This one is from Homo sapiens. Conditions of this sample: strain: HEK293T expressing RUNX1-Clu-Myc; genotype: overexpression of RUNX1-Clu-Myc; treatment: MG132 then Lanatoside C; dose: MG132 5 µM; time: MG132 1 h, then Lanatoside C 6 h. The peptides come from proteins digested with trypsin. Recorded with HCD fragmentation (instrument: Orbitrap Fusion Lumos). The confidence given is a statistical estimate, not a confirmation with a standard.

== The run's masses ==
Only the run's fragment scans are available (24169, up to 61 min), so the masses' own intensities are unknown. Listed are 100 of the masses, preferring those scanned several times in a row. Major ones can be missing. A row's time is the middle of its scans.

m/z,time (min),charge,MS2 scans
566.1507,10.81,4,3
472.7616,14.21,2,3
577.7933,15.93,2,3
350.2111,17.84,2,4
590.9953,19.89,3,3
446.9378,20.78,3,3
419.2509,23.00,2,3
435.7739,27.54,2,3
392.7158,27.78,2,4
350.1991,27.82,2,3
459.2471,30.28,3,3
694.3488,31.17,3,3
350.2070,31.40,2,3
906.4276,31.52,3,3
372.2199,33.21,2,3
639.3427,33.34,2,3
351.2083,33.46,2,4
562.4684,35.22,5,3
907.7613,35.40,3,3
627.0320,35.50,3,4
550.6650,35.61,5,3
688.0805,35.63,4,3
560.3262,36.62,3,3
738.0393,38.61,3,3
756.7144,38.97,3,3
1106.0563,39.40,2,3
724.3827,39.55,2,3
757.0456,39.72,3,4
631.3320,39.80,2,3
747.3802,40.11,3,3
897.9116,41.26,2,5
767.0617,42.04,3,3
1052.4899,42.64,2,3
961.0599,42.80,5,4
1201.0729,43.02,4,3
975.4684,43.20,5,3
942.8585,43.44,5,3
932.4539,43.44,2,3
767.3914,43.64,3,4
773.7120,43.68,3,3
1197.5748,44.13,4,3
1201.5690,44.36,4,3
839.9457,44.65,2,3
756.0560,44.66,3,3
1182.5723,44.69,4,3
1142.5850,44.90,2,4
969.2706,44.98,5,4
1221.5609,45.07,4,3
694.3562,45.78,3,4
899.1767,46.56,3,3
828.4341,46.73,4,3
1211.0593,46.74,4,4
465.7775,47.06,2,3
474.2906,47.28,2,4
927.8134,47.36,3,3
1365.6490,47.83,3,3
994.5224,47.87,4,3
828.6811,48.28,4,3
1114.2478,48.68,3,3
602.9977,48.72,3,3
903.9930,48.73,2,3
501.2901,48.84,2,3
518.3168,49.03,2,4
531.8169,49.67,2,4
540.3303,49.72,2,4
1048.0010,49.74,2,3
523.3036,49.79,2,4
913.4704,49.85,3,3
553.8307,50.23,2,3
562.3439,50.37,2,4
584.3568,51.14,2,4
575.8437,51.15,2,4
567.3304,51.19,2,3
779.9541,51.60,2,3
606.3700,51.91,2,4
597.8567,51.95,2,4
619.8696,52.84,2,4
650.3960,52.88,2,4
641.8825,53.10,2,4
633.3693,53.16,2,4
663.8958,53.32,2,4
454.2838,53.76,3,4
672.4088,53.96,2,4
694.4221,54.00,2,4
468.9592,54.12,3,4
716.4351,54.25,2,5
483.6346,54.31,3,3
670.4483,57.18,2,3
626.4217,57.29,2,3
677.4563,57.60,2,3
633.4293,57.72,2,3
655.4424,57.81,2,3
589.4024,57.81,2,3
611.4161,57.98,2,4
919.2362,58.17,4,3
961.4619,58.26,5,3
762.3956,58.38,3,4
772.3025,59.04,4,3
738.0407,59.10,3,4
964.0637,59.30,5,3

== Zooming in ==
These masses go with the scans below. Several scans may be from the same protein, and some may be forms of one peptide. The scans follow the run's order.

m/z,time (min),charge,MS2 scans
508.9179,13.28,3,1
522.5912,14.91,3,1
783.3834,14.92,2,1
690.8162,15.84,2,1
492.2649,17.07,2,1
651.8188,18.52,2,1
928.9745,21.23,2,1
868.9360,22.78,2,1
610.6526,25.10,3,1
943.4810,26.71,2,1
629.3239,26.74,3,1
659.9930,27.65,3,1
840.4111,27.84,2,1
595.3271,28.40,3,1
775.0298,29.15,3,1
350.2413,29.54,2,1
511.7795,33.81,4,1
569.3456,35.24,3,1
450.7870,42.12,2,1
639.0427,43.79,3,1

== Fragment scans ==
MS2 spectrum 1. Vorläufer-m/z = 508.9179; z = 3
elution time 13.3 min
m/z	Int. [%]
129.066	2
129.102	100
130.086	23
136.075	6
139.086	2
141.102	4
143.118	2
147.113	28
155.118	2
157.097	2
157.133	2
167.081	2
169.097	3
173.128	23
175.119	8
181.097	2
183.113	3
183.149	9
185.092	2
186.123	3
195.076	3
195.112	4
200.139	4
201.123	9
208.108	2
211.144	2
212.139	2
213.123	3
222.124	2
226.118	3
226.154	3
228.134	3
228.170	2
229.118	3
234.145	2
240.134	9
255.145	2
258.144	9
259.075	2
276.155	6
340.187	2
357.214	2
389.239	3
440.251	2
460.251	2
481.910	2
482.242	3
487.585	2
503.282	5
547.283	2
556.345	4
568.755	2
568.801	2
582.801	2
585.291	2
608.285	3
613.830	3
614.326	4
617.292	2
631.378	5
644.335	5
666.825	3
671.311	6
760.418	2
Best hit: KVEM[Oxidation]M[Oxidation]NEKNLEK 0.99
Source protein: Cytoplasmic 60S subunit biogenesis factor ZNF622 (ZNF622, Q969S3)
Assignments: y_1-H2O 129.10, y_1 147.11, y_1-NH3 130.09, y_2-H2O 258.14, y_2 276.16, y_5 631.38, y_4 503.28, y_3 389.24, y_6 760.42, b_3 357.21, b_4-CH4SO 440.25, b_2 228.17, b_3-NH3 340.19, b_2-NH3 211.14, b_9++ 568.76, prec-CH4SO+++ 487.59

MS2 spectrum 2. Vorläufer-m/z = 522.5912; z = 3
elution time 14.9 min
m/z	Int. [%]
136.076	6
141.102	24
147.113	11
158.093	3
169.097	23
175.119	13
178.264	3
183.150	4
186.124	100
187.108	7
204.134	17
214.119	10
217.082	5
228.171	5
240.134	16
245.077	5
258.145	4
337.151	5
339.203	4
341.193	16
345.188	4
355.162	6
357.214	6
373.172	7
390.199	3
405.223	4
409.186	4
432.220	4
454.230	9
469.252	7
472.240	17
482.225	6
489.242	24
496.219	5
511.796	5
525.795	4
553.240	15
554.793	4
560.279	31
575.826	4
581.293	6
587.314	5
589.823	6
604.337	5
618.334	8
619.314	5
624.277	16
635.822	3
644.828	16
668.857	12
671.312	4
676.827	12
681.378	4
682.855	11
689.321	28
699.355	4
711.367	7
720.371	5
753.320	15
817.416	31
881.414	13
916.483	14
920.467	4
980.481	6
Best hit: NVDEKVKEAGSSM[Oxidation]R 0.99
Source protein: RRP15-like protein (RRP15, Q9Y3B9)
Assignments: a_2 186.12, y_6-CH4SO 560.28, y_8-CH4SO 817.42, y_7-CH4SO 689.32, y_5-CH4SO 489.24, VDEK internal 472.24, y_12-CH4SO++ 644.83, y_6 624.28, y_7 753.32, y_5 553.24, y_9-CH4SO 916.48, y_8 881.41, y_1 175.12, y_12++ 676.83, b_2 214.12, DEK internal 373.17, DEK-H2O internal 355.16, EKV internal 357.21, y_9 980.48, y_4 496.22, y_11++ 619.31, y_11-CH4SO++ 587.31, y_4-CH4SO 432.22, y_3 409.19, y_3-CH4SO 345.19, y_10++ 554.79, EKV-H2O internal 339.20, y_1-NH3 158.09

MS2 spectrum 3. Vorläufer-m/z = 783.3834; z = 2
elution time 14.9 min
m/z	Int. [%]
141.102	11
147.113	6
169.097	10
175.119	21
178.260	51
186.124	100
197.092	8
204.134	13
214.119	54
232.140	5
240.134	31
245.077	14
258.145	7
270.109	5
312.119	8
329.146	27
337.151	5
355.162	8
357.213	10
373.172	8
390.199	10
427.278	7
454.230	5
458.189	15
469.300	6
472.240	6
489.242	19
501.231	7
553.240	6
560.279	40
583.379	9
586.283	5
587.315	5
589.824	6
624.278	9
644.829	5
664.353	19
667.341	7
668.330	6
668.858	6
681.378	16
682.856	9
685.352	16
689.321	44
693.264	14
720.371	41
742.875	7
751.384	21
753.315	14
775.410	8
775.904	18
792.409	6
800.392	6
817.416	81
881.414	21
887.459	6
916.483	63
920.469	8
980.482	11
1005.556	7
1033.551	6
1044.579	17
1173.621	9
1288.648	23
Same neutral mass as scan 2, in a different charge state and at about the same time. Recurring here: scan 2's b_2, y_1, y_5, y_6, y_7, y_8 and y_9.
Best hit: NVDEKVKEAGSSM[Oxidation]R 0.99
Source protein: RRP15-like protein (RRP15, Q9Y3B9)
Assignments: a_2 186.12, y_8-CH4SO 817.42, y_9-CH4SO 916.48, b_2 214.12, y_7-CH4SO 689.32, y_6-CH4SO 560.28, b_3 329.15, y_12-CH4SO 1288.65, y_1 175.12, prec-CH4SO++ 751.38, y_8 881.41, y_5-CH4SO 489.24, y_10-CH4SO 1044.58, b_6 685.35, b_4 458.19, y_7 753.32, y_9 980.48, EKV internal 357.21, y_6 624.28, y_11-CH4SO 1173.62, b_3-NH3 312.12, b_2-NH3 197.09, DEK internal 373.17, DEK-H2O internal 355.16, b_6-H2O 667.34, VDEK internal 472.24, b_6-NH3 668.33, y_5 553.24, b_5 586.28

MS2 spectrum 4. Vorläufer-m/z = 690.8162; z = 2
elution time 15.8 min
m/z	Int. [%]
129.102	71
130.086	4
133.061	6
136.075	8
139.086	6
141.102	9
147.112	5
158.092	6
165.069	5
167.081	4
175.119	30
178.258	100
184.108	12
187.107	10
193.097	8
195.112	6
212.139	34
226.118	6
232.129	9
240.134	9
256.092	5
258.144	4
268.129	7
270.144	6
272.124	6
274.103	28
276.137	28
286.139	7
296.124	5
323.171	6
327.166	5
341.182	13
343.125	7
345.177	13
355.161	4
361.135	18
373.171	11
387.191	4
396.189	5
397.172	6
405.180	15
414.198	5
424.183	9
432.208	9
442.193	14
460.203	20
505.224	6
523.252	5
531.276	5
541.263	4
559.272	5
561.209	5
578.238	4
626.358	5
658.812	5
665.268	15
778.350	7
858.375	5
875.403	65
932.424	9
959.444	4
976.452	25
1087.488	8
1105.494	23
Best hit: M[Oxidation]KETPLSNC[Carbamidomethyl]ER 0.99
Source protein: Exosome complex component RRP45 (EXOSC9, Q06265)
Assignments: y_7 875.40, b_2-CH4SO 212.14, y_1 175.12, b_2 276.14, y_8 976.45, y_9 1105.49, b_3 405.18, y_5 665.27, b_3-CH4SO 341.18, y_9-H2O 1087.49, y_6 778.35, y_1-NH3 158.09, y_7-NH3 858.38, y_4-NH3 561.21, prec-CH4SO++ 658.81, y_4 578.24

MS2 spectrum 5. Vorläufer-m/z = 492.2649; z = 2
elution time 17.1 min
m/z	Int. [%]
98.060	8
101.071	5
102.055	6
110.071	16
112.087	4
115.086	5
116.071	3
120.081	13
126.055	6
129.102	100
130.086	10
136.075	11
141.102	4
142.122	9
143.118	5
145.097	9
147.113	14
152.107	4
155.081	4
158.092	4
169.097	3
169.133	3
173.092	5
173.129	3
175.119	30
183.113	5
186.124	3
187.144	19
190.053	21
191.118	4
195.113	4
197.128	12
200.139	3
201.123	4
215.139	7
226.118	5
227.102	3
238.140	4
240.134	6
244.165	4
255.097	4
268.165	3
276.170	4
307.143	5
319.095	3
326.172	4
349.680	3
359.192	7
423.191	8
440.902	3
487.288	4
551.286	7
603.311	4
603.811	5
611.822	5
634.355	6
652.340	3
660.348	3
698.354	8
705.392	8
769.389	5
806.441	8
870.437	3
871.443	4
Best hit: ITAFKM[Oxidation]EK 0.99
Source protein: Exosome complex component RRP45 (EXOSC9, Q06265)
Assignments: y_1-H2O 129.10, a_2 187.14, y_1 147.11, imm F 120.08, b_2-H2O 197.13, y_1-NH3 130.09, y_7-CH4SO 806.44, y_6-CH4SO 705.39, y_5 698.35, y_3 423.19, b_2 215.14, y_3-CH4SO 359.19, y_4 551.29, y_5-CH4SO 634.36, imm E 102.06, y_6 769.39, y_4-CH4SO 487.29, y_5++ 349.68, b_3-H2O 268.17, y_7 870.44

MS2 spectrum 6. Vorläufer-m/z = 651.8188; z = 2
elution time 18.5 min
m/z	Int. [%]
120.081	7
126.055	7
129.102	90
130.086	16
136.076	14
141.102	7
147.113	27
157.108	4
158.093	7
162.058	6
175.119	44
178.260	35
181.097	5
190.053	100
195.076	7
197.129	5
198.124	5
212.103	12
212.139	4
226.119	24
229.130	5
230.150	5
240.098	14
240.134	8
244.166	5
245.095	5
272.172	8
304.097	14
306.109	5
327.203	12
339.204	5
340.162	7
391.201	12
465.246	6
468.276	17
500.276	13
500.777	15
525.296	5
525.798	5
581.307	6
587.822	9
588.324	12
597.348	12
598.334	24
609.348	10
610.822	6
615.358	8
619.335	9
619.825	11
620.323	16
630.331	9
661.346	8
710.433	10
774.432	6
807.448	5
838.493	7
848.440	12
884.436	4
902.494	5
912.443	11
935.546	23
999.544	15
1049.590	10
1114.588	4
Best hit: [Acetyl]-M[Oxidation]NPQIRNPM[Oxidation]K 0.99
Source protein: DNA dC->dU-editing enzyme APOBEC-3C (APOBEC3C, Q9NRW3)
Assignments: b_1 190.05, y_1-H2O 129.10, y_1 147.11, y_8-CH4SO 935.55, y_8-CH4SO++ 468.28, prec-CH4SO++ isotope 620.32, y_1-NH3 130.09, y_8 999.54, y_8++ isotope 500.78, b_2 304.10, b_2-CH4SO 240.10, y_8++ 500.28, b_7-CH4SO 848.44, y_5-CH4SO 597.35, y_3 391.20, y_3-CH4SO 327.20, prec-CH4SO++ 619.83, b_7 912.44, y_9-CH4SO 1049.59, PQIRN internal 609.35, y_6-CH4SO 710.43, y_5 661.35, y_7-CH4SO 838.49, NPQ internal 340.16, a_1 162.06, y_6 774.43, y_2-CH4SO 230.15, y_7 902.49, PQI internal 339.20

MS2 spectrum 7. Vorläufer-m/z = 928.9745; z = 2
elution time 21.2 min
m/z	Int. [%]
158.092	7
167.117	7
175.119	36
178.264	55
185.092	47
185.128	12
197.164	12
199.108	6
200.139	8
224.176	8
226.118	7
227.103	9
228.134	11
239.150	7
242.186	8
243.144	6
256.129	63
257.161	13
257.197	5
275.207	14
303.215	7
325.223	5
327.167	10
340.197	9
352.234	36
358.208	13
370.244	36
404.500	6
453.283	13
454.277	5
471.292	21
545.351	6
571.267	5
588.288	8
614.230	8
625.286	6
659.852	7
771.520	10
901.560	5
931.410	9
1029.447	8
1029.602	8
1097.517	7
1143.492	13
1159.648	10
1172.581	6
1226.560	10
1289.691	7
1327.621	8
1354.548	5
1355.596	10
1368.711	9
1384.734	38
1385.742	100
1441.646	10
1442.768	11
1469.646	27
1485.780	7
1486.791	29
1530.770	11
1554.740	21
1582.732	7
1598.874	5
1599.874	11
Best hit: [Acetyl]-AAAAPDSRVSEEENLKK 0.99
Source protein: RRP15-like protein (RRP15, Q9Y3B9)
Assignments: b_3 256.13, b_2 185.09, b_14 1469.65, a_15 1554.74, y_2 275.21, y_13 1530.77, a_3 228.13, a_14 1441.65, b_13 1355.60, b_4 327.17, b_12 1226.56, b_15 1582.73, b_11 1097.52, y_11++ 659.85, y_2-H2O 257.20

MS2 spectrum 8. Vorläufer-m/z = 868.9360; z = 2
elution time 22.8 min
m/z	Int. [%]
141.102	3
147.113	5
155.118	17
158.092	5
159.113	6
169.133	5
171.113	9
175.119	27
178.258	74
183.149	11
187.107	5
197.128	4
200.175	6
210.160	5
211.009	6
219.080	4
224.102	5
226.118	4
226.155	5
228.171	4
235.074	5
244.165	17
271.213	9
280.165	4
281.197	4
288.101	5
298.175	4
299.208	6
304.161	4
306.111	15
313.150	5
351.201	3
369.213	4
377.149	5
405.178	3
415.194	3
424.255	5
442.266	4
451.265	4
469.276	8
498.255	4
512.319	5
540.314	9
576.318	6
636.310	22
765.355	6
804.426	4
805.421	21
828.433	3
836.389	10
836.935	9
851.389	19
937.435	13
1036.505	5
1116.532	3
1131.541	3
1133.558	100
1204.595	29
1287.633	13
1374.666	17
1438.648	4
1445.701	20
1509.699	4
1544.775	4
Best hit: KVASM[Oxidation]APVTAEGFQER 0.99
Source protein: Cytoplasmic 60S subunit biogenesis factor ZNF622 (ZNF622, Q969S3)
Assignments: y_10 1133.56, y_11 1204.60, y_1 175.12, y_5 636.31, y_14-CH4SO 1445.70, y_13-CH4SO 1374.67, ASM[Oxidation] internal 306.11, y_8 937.44, b_13-H2O 1287.63, y_7 836.39, b_6-CH4SO 540.31, VA internal 171.11, a_3 271.21, prec-CH4SO++ 836.94, b_5-CH4SO 469.28, a_2 200.18, y_6 765.36, b_3 299.21, ASM[Oxidation]A internal 377.15, PV-CO internal 169.13, SM[Oxidation] internal 235.07, b_2-H2O 210.16, ASM[Oxidation]-H2O internal 288.10, y_9 1036.51, y_1-NH3 158.09, M[Oxidation]A internal 219.08, y_14 1509.70, PVTAE internal 498.26, y_2 304.16, b_3-H2O 281.20, y_15-CH4SO 1544.78, PV internal 197.13, b_2 228.17, PVT internal 298.18, b_4-NH3 369.21, PVT-H2O internal 280.17, y_10-NH3 1116.53, y_3-NH3 415.19, FQE internal 405.18

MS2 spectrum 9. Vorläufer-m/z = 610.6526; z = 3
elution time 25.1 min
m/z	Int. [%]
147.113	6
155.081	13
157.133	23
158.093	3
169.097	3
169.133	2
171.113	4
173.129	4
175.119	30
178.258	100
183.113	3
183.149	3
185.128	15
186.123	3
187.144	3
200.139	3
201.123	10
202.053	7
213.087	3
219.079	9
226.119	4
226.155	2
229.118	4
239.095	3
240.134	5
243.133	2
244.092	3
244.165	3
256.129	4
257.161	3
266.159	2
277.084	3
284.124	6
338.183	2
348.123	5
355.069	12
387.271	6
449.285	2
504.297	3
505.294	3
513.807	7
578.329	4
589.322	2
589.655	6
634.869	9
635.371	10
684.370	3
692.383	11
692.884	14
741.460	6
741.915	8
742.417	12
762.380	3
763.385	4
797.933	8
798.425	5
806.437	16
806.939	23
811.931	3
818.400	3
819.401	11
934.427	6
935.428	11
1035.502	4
Best hit: AM[Oxidation]EVDIEERPKELVR 0.99
Source protein: Nucleolar protein 16 (NOP16, Q9Y3C1)
Assignments: y_1 175.12, y_13++ isotope 806.94, y_13++ 806.44, y_11++ isotope 692.88, b_2-CH4SO 155.08, y_12++ isotope 742.42, y_11++ 692.38, y_10++ isotope 635.37, y_10++ 634.87, b_2 219.08, y_12++ 741.92, y_8++ 513.81, y_6 741.46, y_3 387.27, b_3-CH4SO 284.12, b_3 348.12, y_9++ 578.33, y_2-NH3 257.16, y_1-NH3 158.09, y_8-NH3++ 505.29, prec-CH4SO+++ 589.32, y_7++ 449.29

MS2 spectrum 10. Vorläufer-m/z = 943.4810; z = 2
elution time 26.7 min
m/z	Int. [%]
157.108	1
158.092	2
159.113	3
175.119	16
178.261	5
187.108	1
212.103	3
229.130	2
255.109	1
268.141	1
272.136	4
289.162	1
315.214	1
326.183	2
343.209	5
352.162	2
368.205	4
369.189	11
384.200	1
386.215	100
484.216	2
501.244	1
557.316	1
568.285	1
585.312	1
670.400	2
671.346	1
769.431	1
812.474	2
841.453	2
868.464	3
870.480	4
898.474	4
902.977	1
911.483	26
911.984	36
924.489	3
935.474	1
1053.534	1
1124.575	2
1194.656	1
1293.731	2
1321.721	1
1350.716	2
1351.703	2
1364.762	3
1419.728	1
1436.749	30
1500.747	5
Best hit: SVRQNLAEM[Oxidation]GLAVDPNR 0.99
Source protein: Nucleolar protein 16 (NOP16, Q9Y3C1)
Assignments: y_3 386.22, prec-CH4SO++ isotope 911.98, b_14-CH4SO 1436.75, prec-CH4SO++ 911.48, y_1 175.12, y_3-NH3 369.19, b_3 343.21, b_14 1500.75, a_8 870.48, y_3-H2O 368.21, b_8 898.47, y_2-NH3 272.14, a_2 159.11, y_9-CH4SO 924.49, PN internal 212.10, y_4-NH3 484.22, y_11-CH4SO 1124.58, b_3-NH3 326.18, y_13-CH4SO 1351.70, y_8 841.45, y_1-NH3 158.09, y_4 501.24, b_5 585.31, y_6 671.35, b_5-NH3 568.29, a_5 557.32, y_1-H2O 157.11, b_7 769.43, a_3 315.21, b_13-CH4SO 1321.72, b_2 187.11, y_2 289.16, y_10-CH4SO 1053.53

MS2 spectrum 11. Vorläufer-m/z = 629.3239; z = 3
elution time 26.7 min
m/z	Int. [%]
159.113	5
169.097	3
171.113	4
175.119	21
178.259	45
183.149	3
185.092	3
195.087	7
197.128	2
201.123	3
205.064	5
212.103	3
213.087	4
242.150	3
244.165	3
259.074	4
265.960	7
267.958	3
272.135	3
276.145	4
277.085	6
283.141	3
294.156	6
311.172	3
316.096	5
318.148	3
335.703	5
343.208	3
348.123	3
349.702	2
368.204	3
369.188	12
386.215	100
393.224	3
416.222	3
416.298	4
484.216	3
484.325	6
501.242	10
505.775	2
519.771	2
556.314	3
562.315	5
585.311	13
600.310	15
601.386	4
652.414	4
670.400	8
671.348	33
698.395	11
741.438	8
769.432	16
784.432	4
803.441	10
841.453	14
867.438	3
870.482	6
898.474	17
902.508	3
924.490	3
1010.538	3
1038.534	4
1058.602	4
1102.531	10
The same neutral mass as scan 10, at another charge and at about the same time. The peaks in common include that scan's b_5, b_7, b_8, y_1, y_3, y_4, y_6 and y_8.
Best hit: SVRQNLAEM[Oxidation]GLAVDPNR 0.99
Source protein: Nucleolar protein 16 (NOP16, Q9Y3C1)
Assignments: y_3 386.22, y_6 671.35, y_1 175.12, b_8 898.47, b_7 769.43, y_5 600.31, y_8 841.45, b_5 585.31, y_3-NH3 369.19, b_6 698.40, b_10 1102.53, y_4 501.24, a_6 670.40, a_7 741.44, a_8 870.48, EM[Oxidation] internal 277.09, M[Oxidation]G internal 205.06, a_2 159.11, b_10-CH4SO 1038.53, EM[Oxidation]-H2O internal 259.07, GL internal 171.11, DP internal 213.09, y_7 784.43, b_3 343.21, y_3-H2O 368.20, y_9-CH4SO 924.49, M[Oxidation]GL internal 318.15, GLA internal 242.15, y_2-NH3 272.14, DP-CO internal 185.09, y_4-NH3 484.22, AEM[Oxidation] internal 348.12, PN internal 212.10, b_2-H2O 169.10, b_6++ 349.70

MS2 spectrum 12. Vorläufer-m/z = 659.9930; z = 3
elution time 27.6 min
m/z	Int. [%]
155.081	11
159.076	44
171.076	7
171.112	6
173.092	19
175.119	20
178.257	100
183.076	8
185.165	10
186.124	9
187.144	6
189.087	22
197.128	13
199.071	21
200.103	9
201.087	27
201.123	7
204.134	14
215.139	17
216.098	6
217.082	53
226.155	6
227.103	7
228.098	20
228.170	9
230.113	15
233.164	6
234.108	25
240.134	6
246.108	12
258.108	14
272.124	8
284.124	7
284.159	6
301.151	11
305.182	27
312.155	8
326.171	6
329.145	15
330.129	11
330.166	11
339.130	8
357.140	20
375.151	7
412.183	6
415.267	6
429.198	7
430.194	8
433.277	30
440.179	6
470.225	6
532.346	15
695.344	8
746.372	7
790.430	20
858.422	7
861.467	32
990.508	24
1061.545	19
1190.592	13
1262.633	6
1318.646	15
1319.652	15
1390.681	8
Best hit: SASELTAGAEAEAEEVKTGK 0.99
Source protein: Testis-specific Y-encoded-like protein 1 (TSPYL1, Q9H0U9)
Assignments: b_2 159.08, y_8 861.47, y_4 433.28, y_3 305.18, y_9 990.51, y_7 790.43, b_4-H2O 357.14, b_3-H2O 228.10, y_10 1061.55, TAG internal 230.11, y_13 isotope 1319.65, AGAE internal 329.15, y_13 1318.65, y_5 532.35, y_2 204.13, GAE internal 258.11, y_11 1190.59, b_3 246.11, EAE internal 330.13, SEL internal 330.17, TAGA internal 301.15, y_2-H2O 186.12, AGA internal 200.10, AEA internal 272.12, SEL-H2O internal 312.16, y_14++ 695.34, b_4 375.15, y_17-NH3++ 858.42, AEEV internal 429.20, y_4-H2O 415.27, b_5-H2O 470.23

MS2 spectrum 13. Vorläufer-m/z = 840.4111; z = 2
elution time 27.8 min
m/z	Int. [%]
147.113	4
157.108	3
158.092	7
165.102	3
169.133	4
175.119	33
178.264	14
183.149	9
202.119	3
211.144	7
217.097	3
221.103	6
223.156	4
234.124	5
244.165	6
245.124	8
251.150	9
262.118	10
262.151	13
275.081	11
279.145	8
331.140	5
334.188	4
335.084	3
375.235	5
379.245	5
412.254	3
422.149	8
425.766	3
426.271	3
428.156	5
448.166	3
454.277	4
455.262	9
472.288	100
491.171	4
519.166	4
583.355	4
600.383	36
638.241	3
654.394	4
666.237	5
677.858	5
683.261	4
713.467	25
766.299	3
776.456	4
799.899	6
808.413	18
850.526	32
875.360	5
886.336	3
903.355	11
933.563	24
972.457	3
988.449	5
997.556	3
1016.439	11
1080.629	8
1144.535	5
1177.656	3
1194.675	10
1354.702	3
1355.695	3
Best hit: GGFC[Carbamidomethyl]NFM[Oxidation]HLKPISR 0.99
Source protein: Splicing factor U2AF 35 kDa subunit (U2AF1, Q01081)
Assignments: y_4 472.29, y_5 600.38, y_1 175.12, y_7 850.53, y_6 713.47, y_8-CH4SO 933.56, prec-CH4SO++ 808.41, y_2 262.15, b_8-CH4SO 903.36, b_9-CH4SO 1016.44, C[Carbamidomethyl]N internal 275.08, b_3 262.12, y_10-CH4SO 1194.68, HL internal 251.15, y_4-NH3 455.26, PI-CO internal 183.15, y_9-CH4SO 1080.63, y_2-NH3 245.12, b_4 422.15, PI internal 211.14, y_1-NH3 158.09, b_10-CH4SO 1144.54, HLK internal 379.25, a_3 234.12, y_3 375.24, b_6-NH3 666.24, b_5-NH3 519.17, b_6 683.26, y_5-NH3 583.36, y_4-H2O 454.28, HL-CO internal 223.16, y_8 997.56, KPIS internal 426.27, y_1-H2O 157.11, y_7++ 425.77, y_11-CH4SO isotope 1355.70, y_11-CH4SO 1354.70, b_7-CH4SO 766.30

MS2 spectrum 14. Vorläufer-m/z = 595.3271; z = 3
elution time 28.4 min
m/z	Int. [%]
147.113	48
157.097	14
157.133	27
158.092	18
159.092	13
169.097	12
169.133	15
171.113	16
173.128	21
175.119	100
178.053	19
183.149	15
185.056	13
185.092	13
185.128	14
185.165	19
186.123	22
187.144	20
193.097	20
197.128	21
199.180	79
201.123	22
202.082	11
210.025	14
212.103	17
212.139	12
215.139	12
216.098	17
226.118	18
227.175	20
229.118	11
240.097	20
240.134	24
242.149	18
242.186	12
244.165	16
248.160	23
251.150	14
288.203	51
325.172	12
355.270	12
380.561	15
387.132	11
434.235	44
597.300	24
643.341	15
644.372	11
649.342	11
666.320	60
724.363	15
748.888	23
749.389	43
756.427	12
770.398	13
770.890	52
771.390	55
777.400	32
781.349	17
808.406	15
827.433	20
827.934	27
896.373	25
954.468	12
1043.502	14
Best hit: LLSSEDRARLPEELR 0.90
Source protein: Tyrosine-protein kinase BAZ1B (BAZ1B, Q9UIG0)
Assignments: y_1 175.12, a_2 199.18, y_13-NH3++ isotope 771.39, y_13-NH3++ 770.89, y_2 288.20, y_14-NH3++ isotope 827.93, b_13++ 748.89, b_2 227.18, y_14-NH3++ 827.43, y_1-NH3 158.09, y_5 643.34, y_13-H2O++ 770.40, y_6 756.43

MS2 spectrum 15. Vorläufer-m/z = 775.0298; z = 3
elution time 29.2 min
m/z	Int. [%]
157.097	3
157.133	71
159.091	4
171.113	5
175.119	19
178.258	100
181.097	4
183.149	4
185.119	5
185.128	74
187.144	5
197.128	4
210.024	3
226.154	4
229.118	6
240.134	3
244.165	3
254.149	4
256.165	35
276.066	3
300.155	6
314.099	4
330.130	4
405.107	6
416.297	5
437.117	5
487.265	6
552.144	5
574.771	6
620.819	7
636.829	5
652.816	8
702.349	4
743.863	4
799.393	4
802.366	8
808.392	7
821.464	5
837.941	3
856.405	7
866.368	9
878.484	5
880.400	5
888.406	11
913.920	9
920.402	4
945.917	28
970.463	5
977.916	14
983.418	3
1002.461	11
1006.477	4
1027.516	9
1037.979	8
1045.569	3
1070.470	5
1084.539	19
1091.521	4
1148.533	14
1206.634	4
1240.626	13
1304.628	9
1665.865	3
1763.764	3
Best hit: ALALDC[Carbamidomethyl]EM[Oxidation]VGVGPKGEESM[Oxidation]AAR 0.90
Source protein: RNA exonuclease 4 (REXO4, Q9GZR2)
Assignments: b_2 185.13, a_2 157.13, b_3 256.17, y_18-CH4SO++ 945.92, y_1 175.12, y_11-CH4SO 1084.54, y_11 1148.53, y_18++ 977.92, y_13-CH4SO 1240.63, y_8 866.37, y_10-CH4SO 1027.52, y_13 1304.63, y_13++ 652.82, y_8-CH4SO 802.37, y_13-CH4SO++ 620.82, DC[Carbamidomethyl]E internal 405.11, ALD internal 300.16, y_11++ 574.77, LD internal 229.12, y_5-CH4SO 487.27, DC[Carbamidomethyl]EM[Oxidation] internal 552.14, C[Carbamidomethyl]EM[Oxidation] internal 437.12, y_10 1091.52, PK internal 226.15, y_14++ 702.35, VGP internal 254.15, DC[Carbamidomethyl] internal 276.07, VG internal 157.10

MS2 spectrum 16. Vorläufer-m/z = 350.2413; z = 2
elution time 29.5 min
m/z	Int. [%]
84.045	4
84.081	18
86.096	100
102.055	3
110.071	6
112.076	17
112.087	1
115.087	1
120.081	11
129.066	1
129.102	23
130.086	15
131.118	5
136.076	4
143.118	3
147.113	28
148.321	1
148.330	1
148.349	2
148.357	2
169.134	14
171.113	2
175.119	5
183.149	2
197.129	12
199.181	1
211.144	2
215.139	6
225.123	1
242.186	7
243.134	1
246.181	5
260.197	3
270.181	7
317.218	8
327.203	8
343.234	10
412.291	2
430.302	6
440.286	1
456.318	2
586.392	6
Best hit: IGVLIGK 0.65 or IGVLGIK 0.15
Source protein: Phosphatidylinositol 4,5-bisphosphate 3-kinase catalytic subunit beta isoform (PIK3CB, P42338), if the peptide is right
Assignments (best match): imm L/I 86.10, y_1 147.11, y_1-H2O 129.10, imm K-NH3 84.08, y_1-NH3 130.09, y_3 317.22, b_3 270.18, a_3 242.19, y_4 430.30, y_6 586.39, a_2 143.12, b_2 171.11, y_4-H2O 412.29

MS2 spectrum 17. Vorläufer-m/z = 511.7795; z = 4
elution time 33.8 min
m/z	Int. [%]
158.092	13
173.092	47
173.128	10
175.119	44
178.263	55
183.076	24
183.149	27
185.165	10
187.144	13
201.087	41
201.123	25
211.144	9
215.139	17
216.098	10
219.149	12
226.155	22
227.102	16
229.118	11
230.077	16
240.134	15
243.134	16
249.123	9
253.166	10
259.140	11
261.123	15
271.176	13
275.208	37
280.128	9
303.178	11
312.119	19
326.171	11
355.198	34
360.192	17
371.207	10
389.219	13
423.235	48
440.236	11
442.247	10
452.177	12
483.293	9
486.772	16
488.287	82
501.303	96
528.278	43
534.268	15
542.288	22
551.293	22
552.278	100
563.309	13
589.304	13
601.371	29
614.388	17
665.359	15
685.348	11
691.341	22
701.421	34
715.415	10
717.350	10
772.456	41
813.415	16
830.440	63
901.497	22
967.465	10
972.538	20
Best hit: KPYVLNDLEAEASLPEKK 0.99
Source protein: Nucleolar protein 16 (NOP16, Q9Y3C1)
Assignments: y_4 501.30, b_4 488.29, b_7 830.44, EA-CO internal 173.09, b_9-NH3++ 528.28, y_7 772.46, EA internal 201.09, y_2 275.21, y_6 701.42, PEK internal 355.20, b_5 601.37, LP-CO internal 183.15, SL internal 201.12, EA-H2O internal 183.08, y_8 901.50, b_2 226.16, y_10++ 551.29, y_10-H2O++ 542.29, y_9 972.54, y_5 614.39, PYV internal 360.19, LE-CO internal 215.14, b_7-NH3 813.42, y_9++ 486.77, ND internal 230.08, PE internal 227.10, LE internal 243.13, PY internal 261.12, b_3 389.22, DL internal 229.12, y_8-H2O++ 442.25, b_6 715.42, SL-CO internal 173.13, b_3-H2O 371.21, LP internal 211.14, y_4-H2O 483.29

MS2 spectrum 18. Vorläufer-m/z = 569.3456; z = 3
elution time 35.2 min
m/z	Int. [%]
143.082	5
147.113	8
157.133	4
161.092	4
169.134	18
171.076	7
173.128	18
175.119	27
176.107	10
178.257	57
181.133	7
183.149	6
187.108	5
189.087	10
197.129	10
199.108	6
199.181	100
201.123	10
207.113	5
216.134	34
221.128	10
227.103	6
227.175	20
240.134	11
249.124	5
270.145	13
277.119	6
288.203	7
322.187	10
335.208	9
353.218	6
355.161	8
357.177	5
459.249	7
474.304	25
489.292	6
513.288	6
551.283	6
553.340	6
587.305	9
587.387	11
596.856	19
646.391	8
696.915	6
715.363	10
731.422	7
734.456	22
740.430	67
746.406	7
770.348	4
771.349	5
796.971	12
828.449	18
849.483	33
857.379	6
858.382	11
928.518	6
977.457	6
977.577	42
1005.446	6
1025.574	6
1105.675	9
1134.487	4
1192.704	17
Best hit: LISTVSKKDFISVLR 0.99
Source protein: RRP15-like protein (RRP15, Q9Y3B9)
Assignments: a_2 199.18, y_13++ 740.43, y_8 977.58, SK internal 216.13, y_7 849.48, y_1 175.12, y_4 474.30, y_6 734.46, b_2 227.18, y_10++ 596.86, IS-CO internal 173.13, y_10 1192.70, y_14++ 796.97, y_5 587.39, IS internal 201.12, ST internal 189.09, y_9 1105.68, y_11++ 646.39, y_2 288.20, y_13-H2O++ 731.42, ST-H2O internal 171.08, y_12++ 696.92, y_9++ 553.34, y_8++ 489.29, VS internal 187.11, ST-CO internal 161.09

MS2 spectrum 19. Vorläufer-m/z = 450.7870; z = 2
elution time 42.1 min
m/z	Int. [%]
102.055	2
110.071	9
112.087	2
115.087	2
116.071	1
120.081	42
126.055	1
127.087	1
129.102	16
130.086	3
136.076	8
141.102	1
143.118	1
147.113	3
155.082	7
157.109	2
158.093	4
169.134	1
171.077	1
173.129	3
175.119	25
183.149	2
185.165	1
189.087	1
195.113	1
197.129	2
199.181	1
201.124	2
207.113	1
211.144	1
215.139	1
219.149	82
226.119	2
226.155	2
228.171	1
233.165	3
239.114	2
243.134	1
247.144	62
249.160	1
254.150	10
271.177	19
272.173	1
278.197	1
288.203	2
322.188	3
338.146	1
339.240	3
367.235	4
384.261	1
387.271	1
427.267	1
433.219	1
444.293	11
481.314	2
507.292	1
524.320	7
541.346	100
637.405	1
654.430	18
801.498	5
Best hit: VFLLGVPR 0.98
Source protein: UDP-GlcNAc:betaGal beta-1,3-N-acetylglucosaminyltransferase 9 (B3GNT9, Q6UX72)
Assignments: y_5 541.35, a_2 219.15, b_2 247.14, imm F 120.08, y_1 175.12, y_5++ 271.18, y_6 654.43, GVP internal 254.15, y_5-NH3 524.32, y_7 801.50, LGVP internal 367.24, y_1-NH3 158.09, VP internal 197.13, imm R-NH3 112.09, y_1-H2O 157.11, y_6-NH3 637.41, y_2 272.17, VP-CO internal 169.13

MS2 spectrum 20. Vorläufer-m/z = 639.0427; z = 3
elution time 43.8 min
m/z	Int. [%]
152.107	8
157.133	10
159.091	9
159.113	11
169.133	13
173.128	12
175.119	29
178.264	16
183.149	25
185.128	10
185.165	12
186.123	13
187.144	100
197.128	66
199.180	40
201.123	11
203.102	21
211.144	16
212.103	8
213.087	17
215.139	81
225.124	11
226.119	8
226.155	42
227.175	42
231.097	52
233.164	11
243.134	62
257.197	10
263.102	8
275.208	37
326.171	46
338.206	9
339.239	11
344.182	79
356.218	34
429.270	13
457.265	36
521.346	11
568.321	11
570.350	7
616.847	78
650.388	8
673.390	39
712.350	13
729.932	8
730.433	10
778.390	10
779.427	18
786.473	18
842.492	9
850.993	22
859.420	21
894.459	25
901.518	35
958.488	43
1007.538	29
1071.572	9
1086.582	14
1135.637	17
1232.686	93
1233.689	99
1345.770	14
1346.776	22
Best hit: unknown

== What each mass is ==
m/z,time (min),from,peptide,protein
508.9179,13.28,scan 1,KVEM[Oxidation]M[Oxidation]NEKNLEK,ZNF622
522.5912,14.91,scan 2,NVDEKVKEAGSSM[Oxidation]R,RRP15
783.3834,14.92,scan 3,NVDEKVKEAGSSM[Oxidation]R,RRP15
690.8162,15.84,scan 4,M[Oxidation]KETPLSNC[Carbamidomethyl]ER,EXOSC9
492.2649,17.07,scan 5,ITAFKM[Oxidation]EK,EXOSC9
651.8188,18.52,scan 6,[Acetyl]-M[Oxidation]NPQIRNPM[Oxidation]K,APOBEC3C
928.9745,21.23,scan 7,[Acetyl]-AAAAPDSRVSEEENLKK,RRP15
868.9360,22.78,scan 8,KVASM[Oxidation]APVTAEGFQER,ZNF622
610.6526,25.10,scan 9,AM[Oxidation]EVDIEERPKELVR,NOP16
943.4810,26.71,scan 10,SVRQNLAEM[Oxidation]GLAVDPNR,NOP16
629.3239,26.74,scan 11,SVRQNLAEM[Oxidation]GLAVDPNR,NOP16
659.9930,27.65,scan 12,SASELTAGAEAEAEEVKTGK,TSPYL1
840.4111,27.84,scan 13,GGFC[Carbamidomethyl]NFM[Oxidation]HLKPISR,U2AF1
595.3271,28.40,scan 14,LLSSEDRARLPEELR,BAZ1B
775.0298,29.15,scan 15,ALALDC[Carbamidomethyl]EM[Oxidation]VGVGPKGEESM[Oxidation]AAR,REXO4
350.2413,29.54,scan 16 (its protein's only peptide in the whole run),IGVLIGK (uncertain),"PIK3CB, if the peptide is right (rests on one peptide)"
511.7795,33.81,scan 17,KPYVLNDLEAEASLPEKK,NOP16
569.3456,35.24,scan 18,LISTVSKKDFISVLR,RRP15
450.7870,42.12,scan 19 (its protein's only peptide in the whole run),VFLLGVPR,B3GNT9 (rests on one peptide)
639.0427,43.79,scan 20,no label,-

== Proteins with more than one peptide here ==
- Scans 1 and 8: 2 peptides of Cytoplasmic 60S subunit biogenesis factor ZNF622 (ZNF622, Q969S3). These scans cover residues 35-50 and 105-116 of its 477 residues.
- Scans 2, 3, 7 and 18: 3 peptides of RRP15-like protein (RRP15, Q9Y3B9). These scans cover residues 2-18, 183-196 and 201-215 of its 282 residues.
- Scans 4 and 5: 2 peptides of Exosome complex component RRP45 (EXOSC9, Q06265). These scans cover residues 1-11 and 293-300 of its 439 residues.
- Scans 9, 10, 11 and 17: 3 peptides of Nucleolar protein 16 (NOP16, Q9Y3C1). These scans cover residues 48-64 and 75-107 of its 178 residues.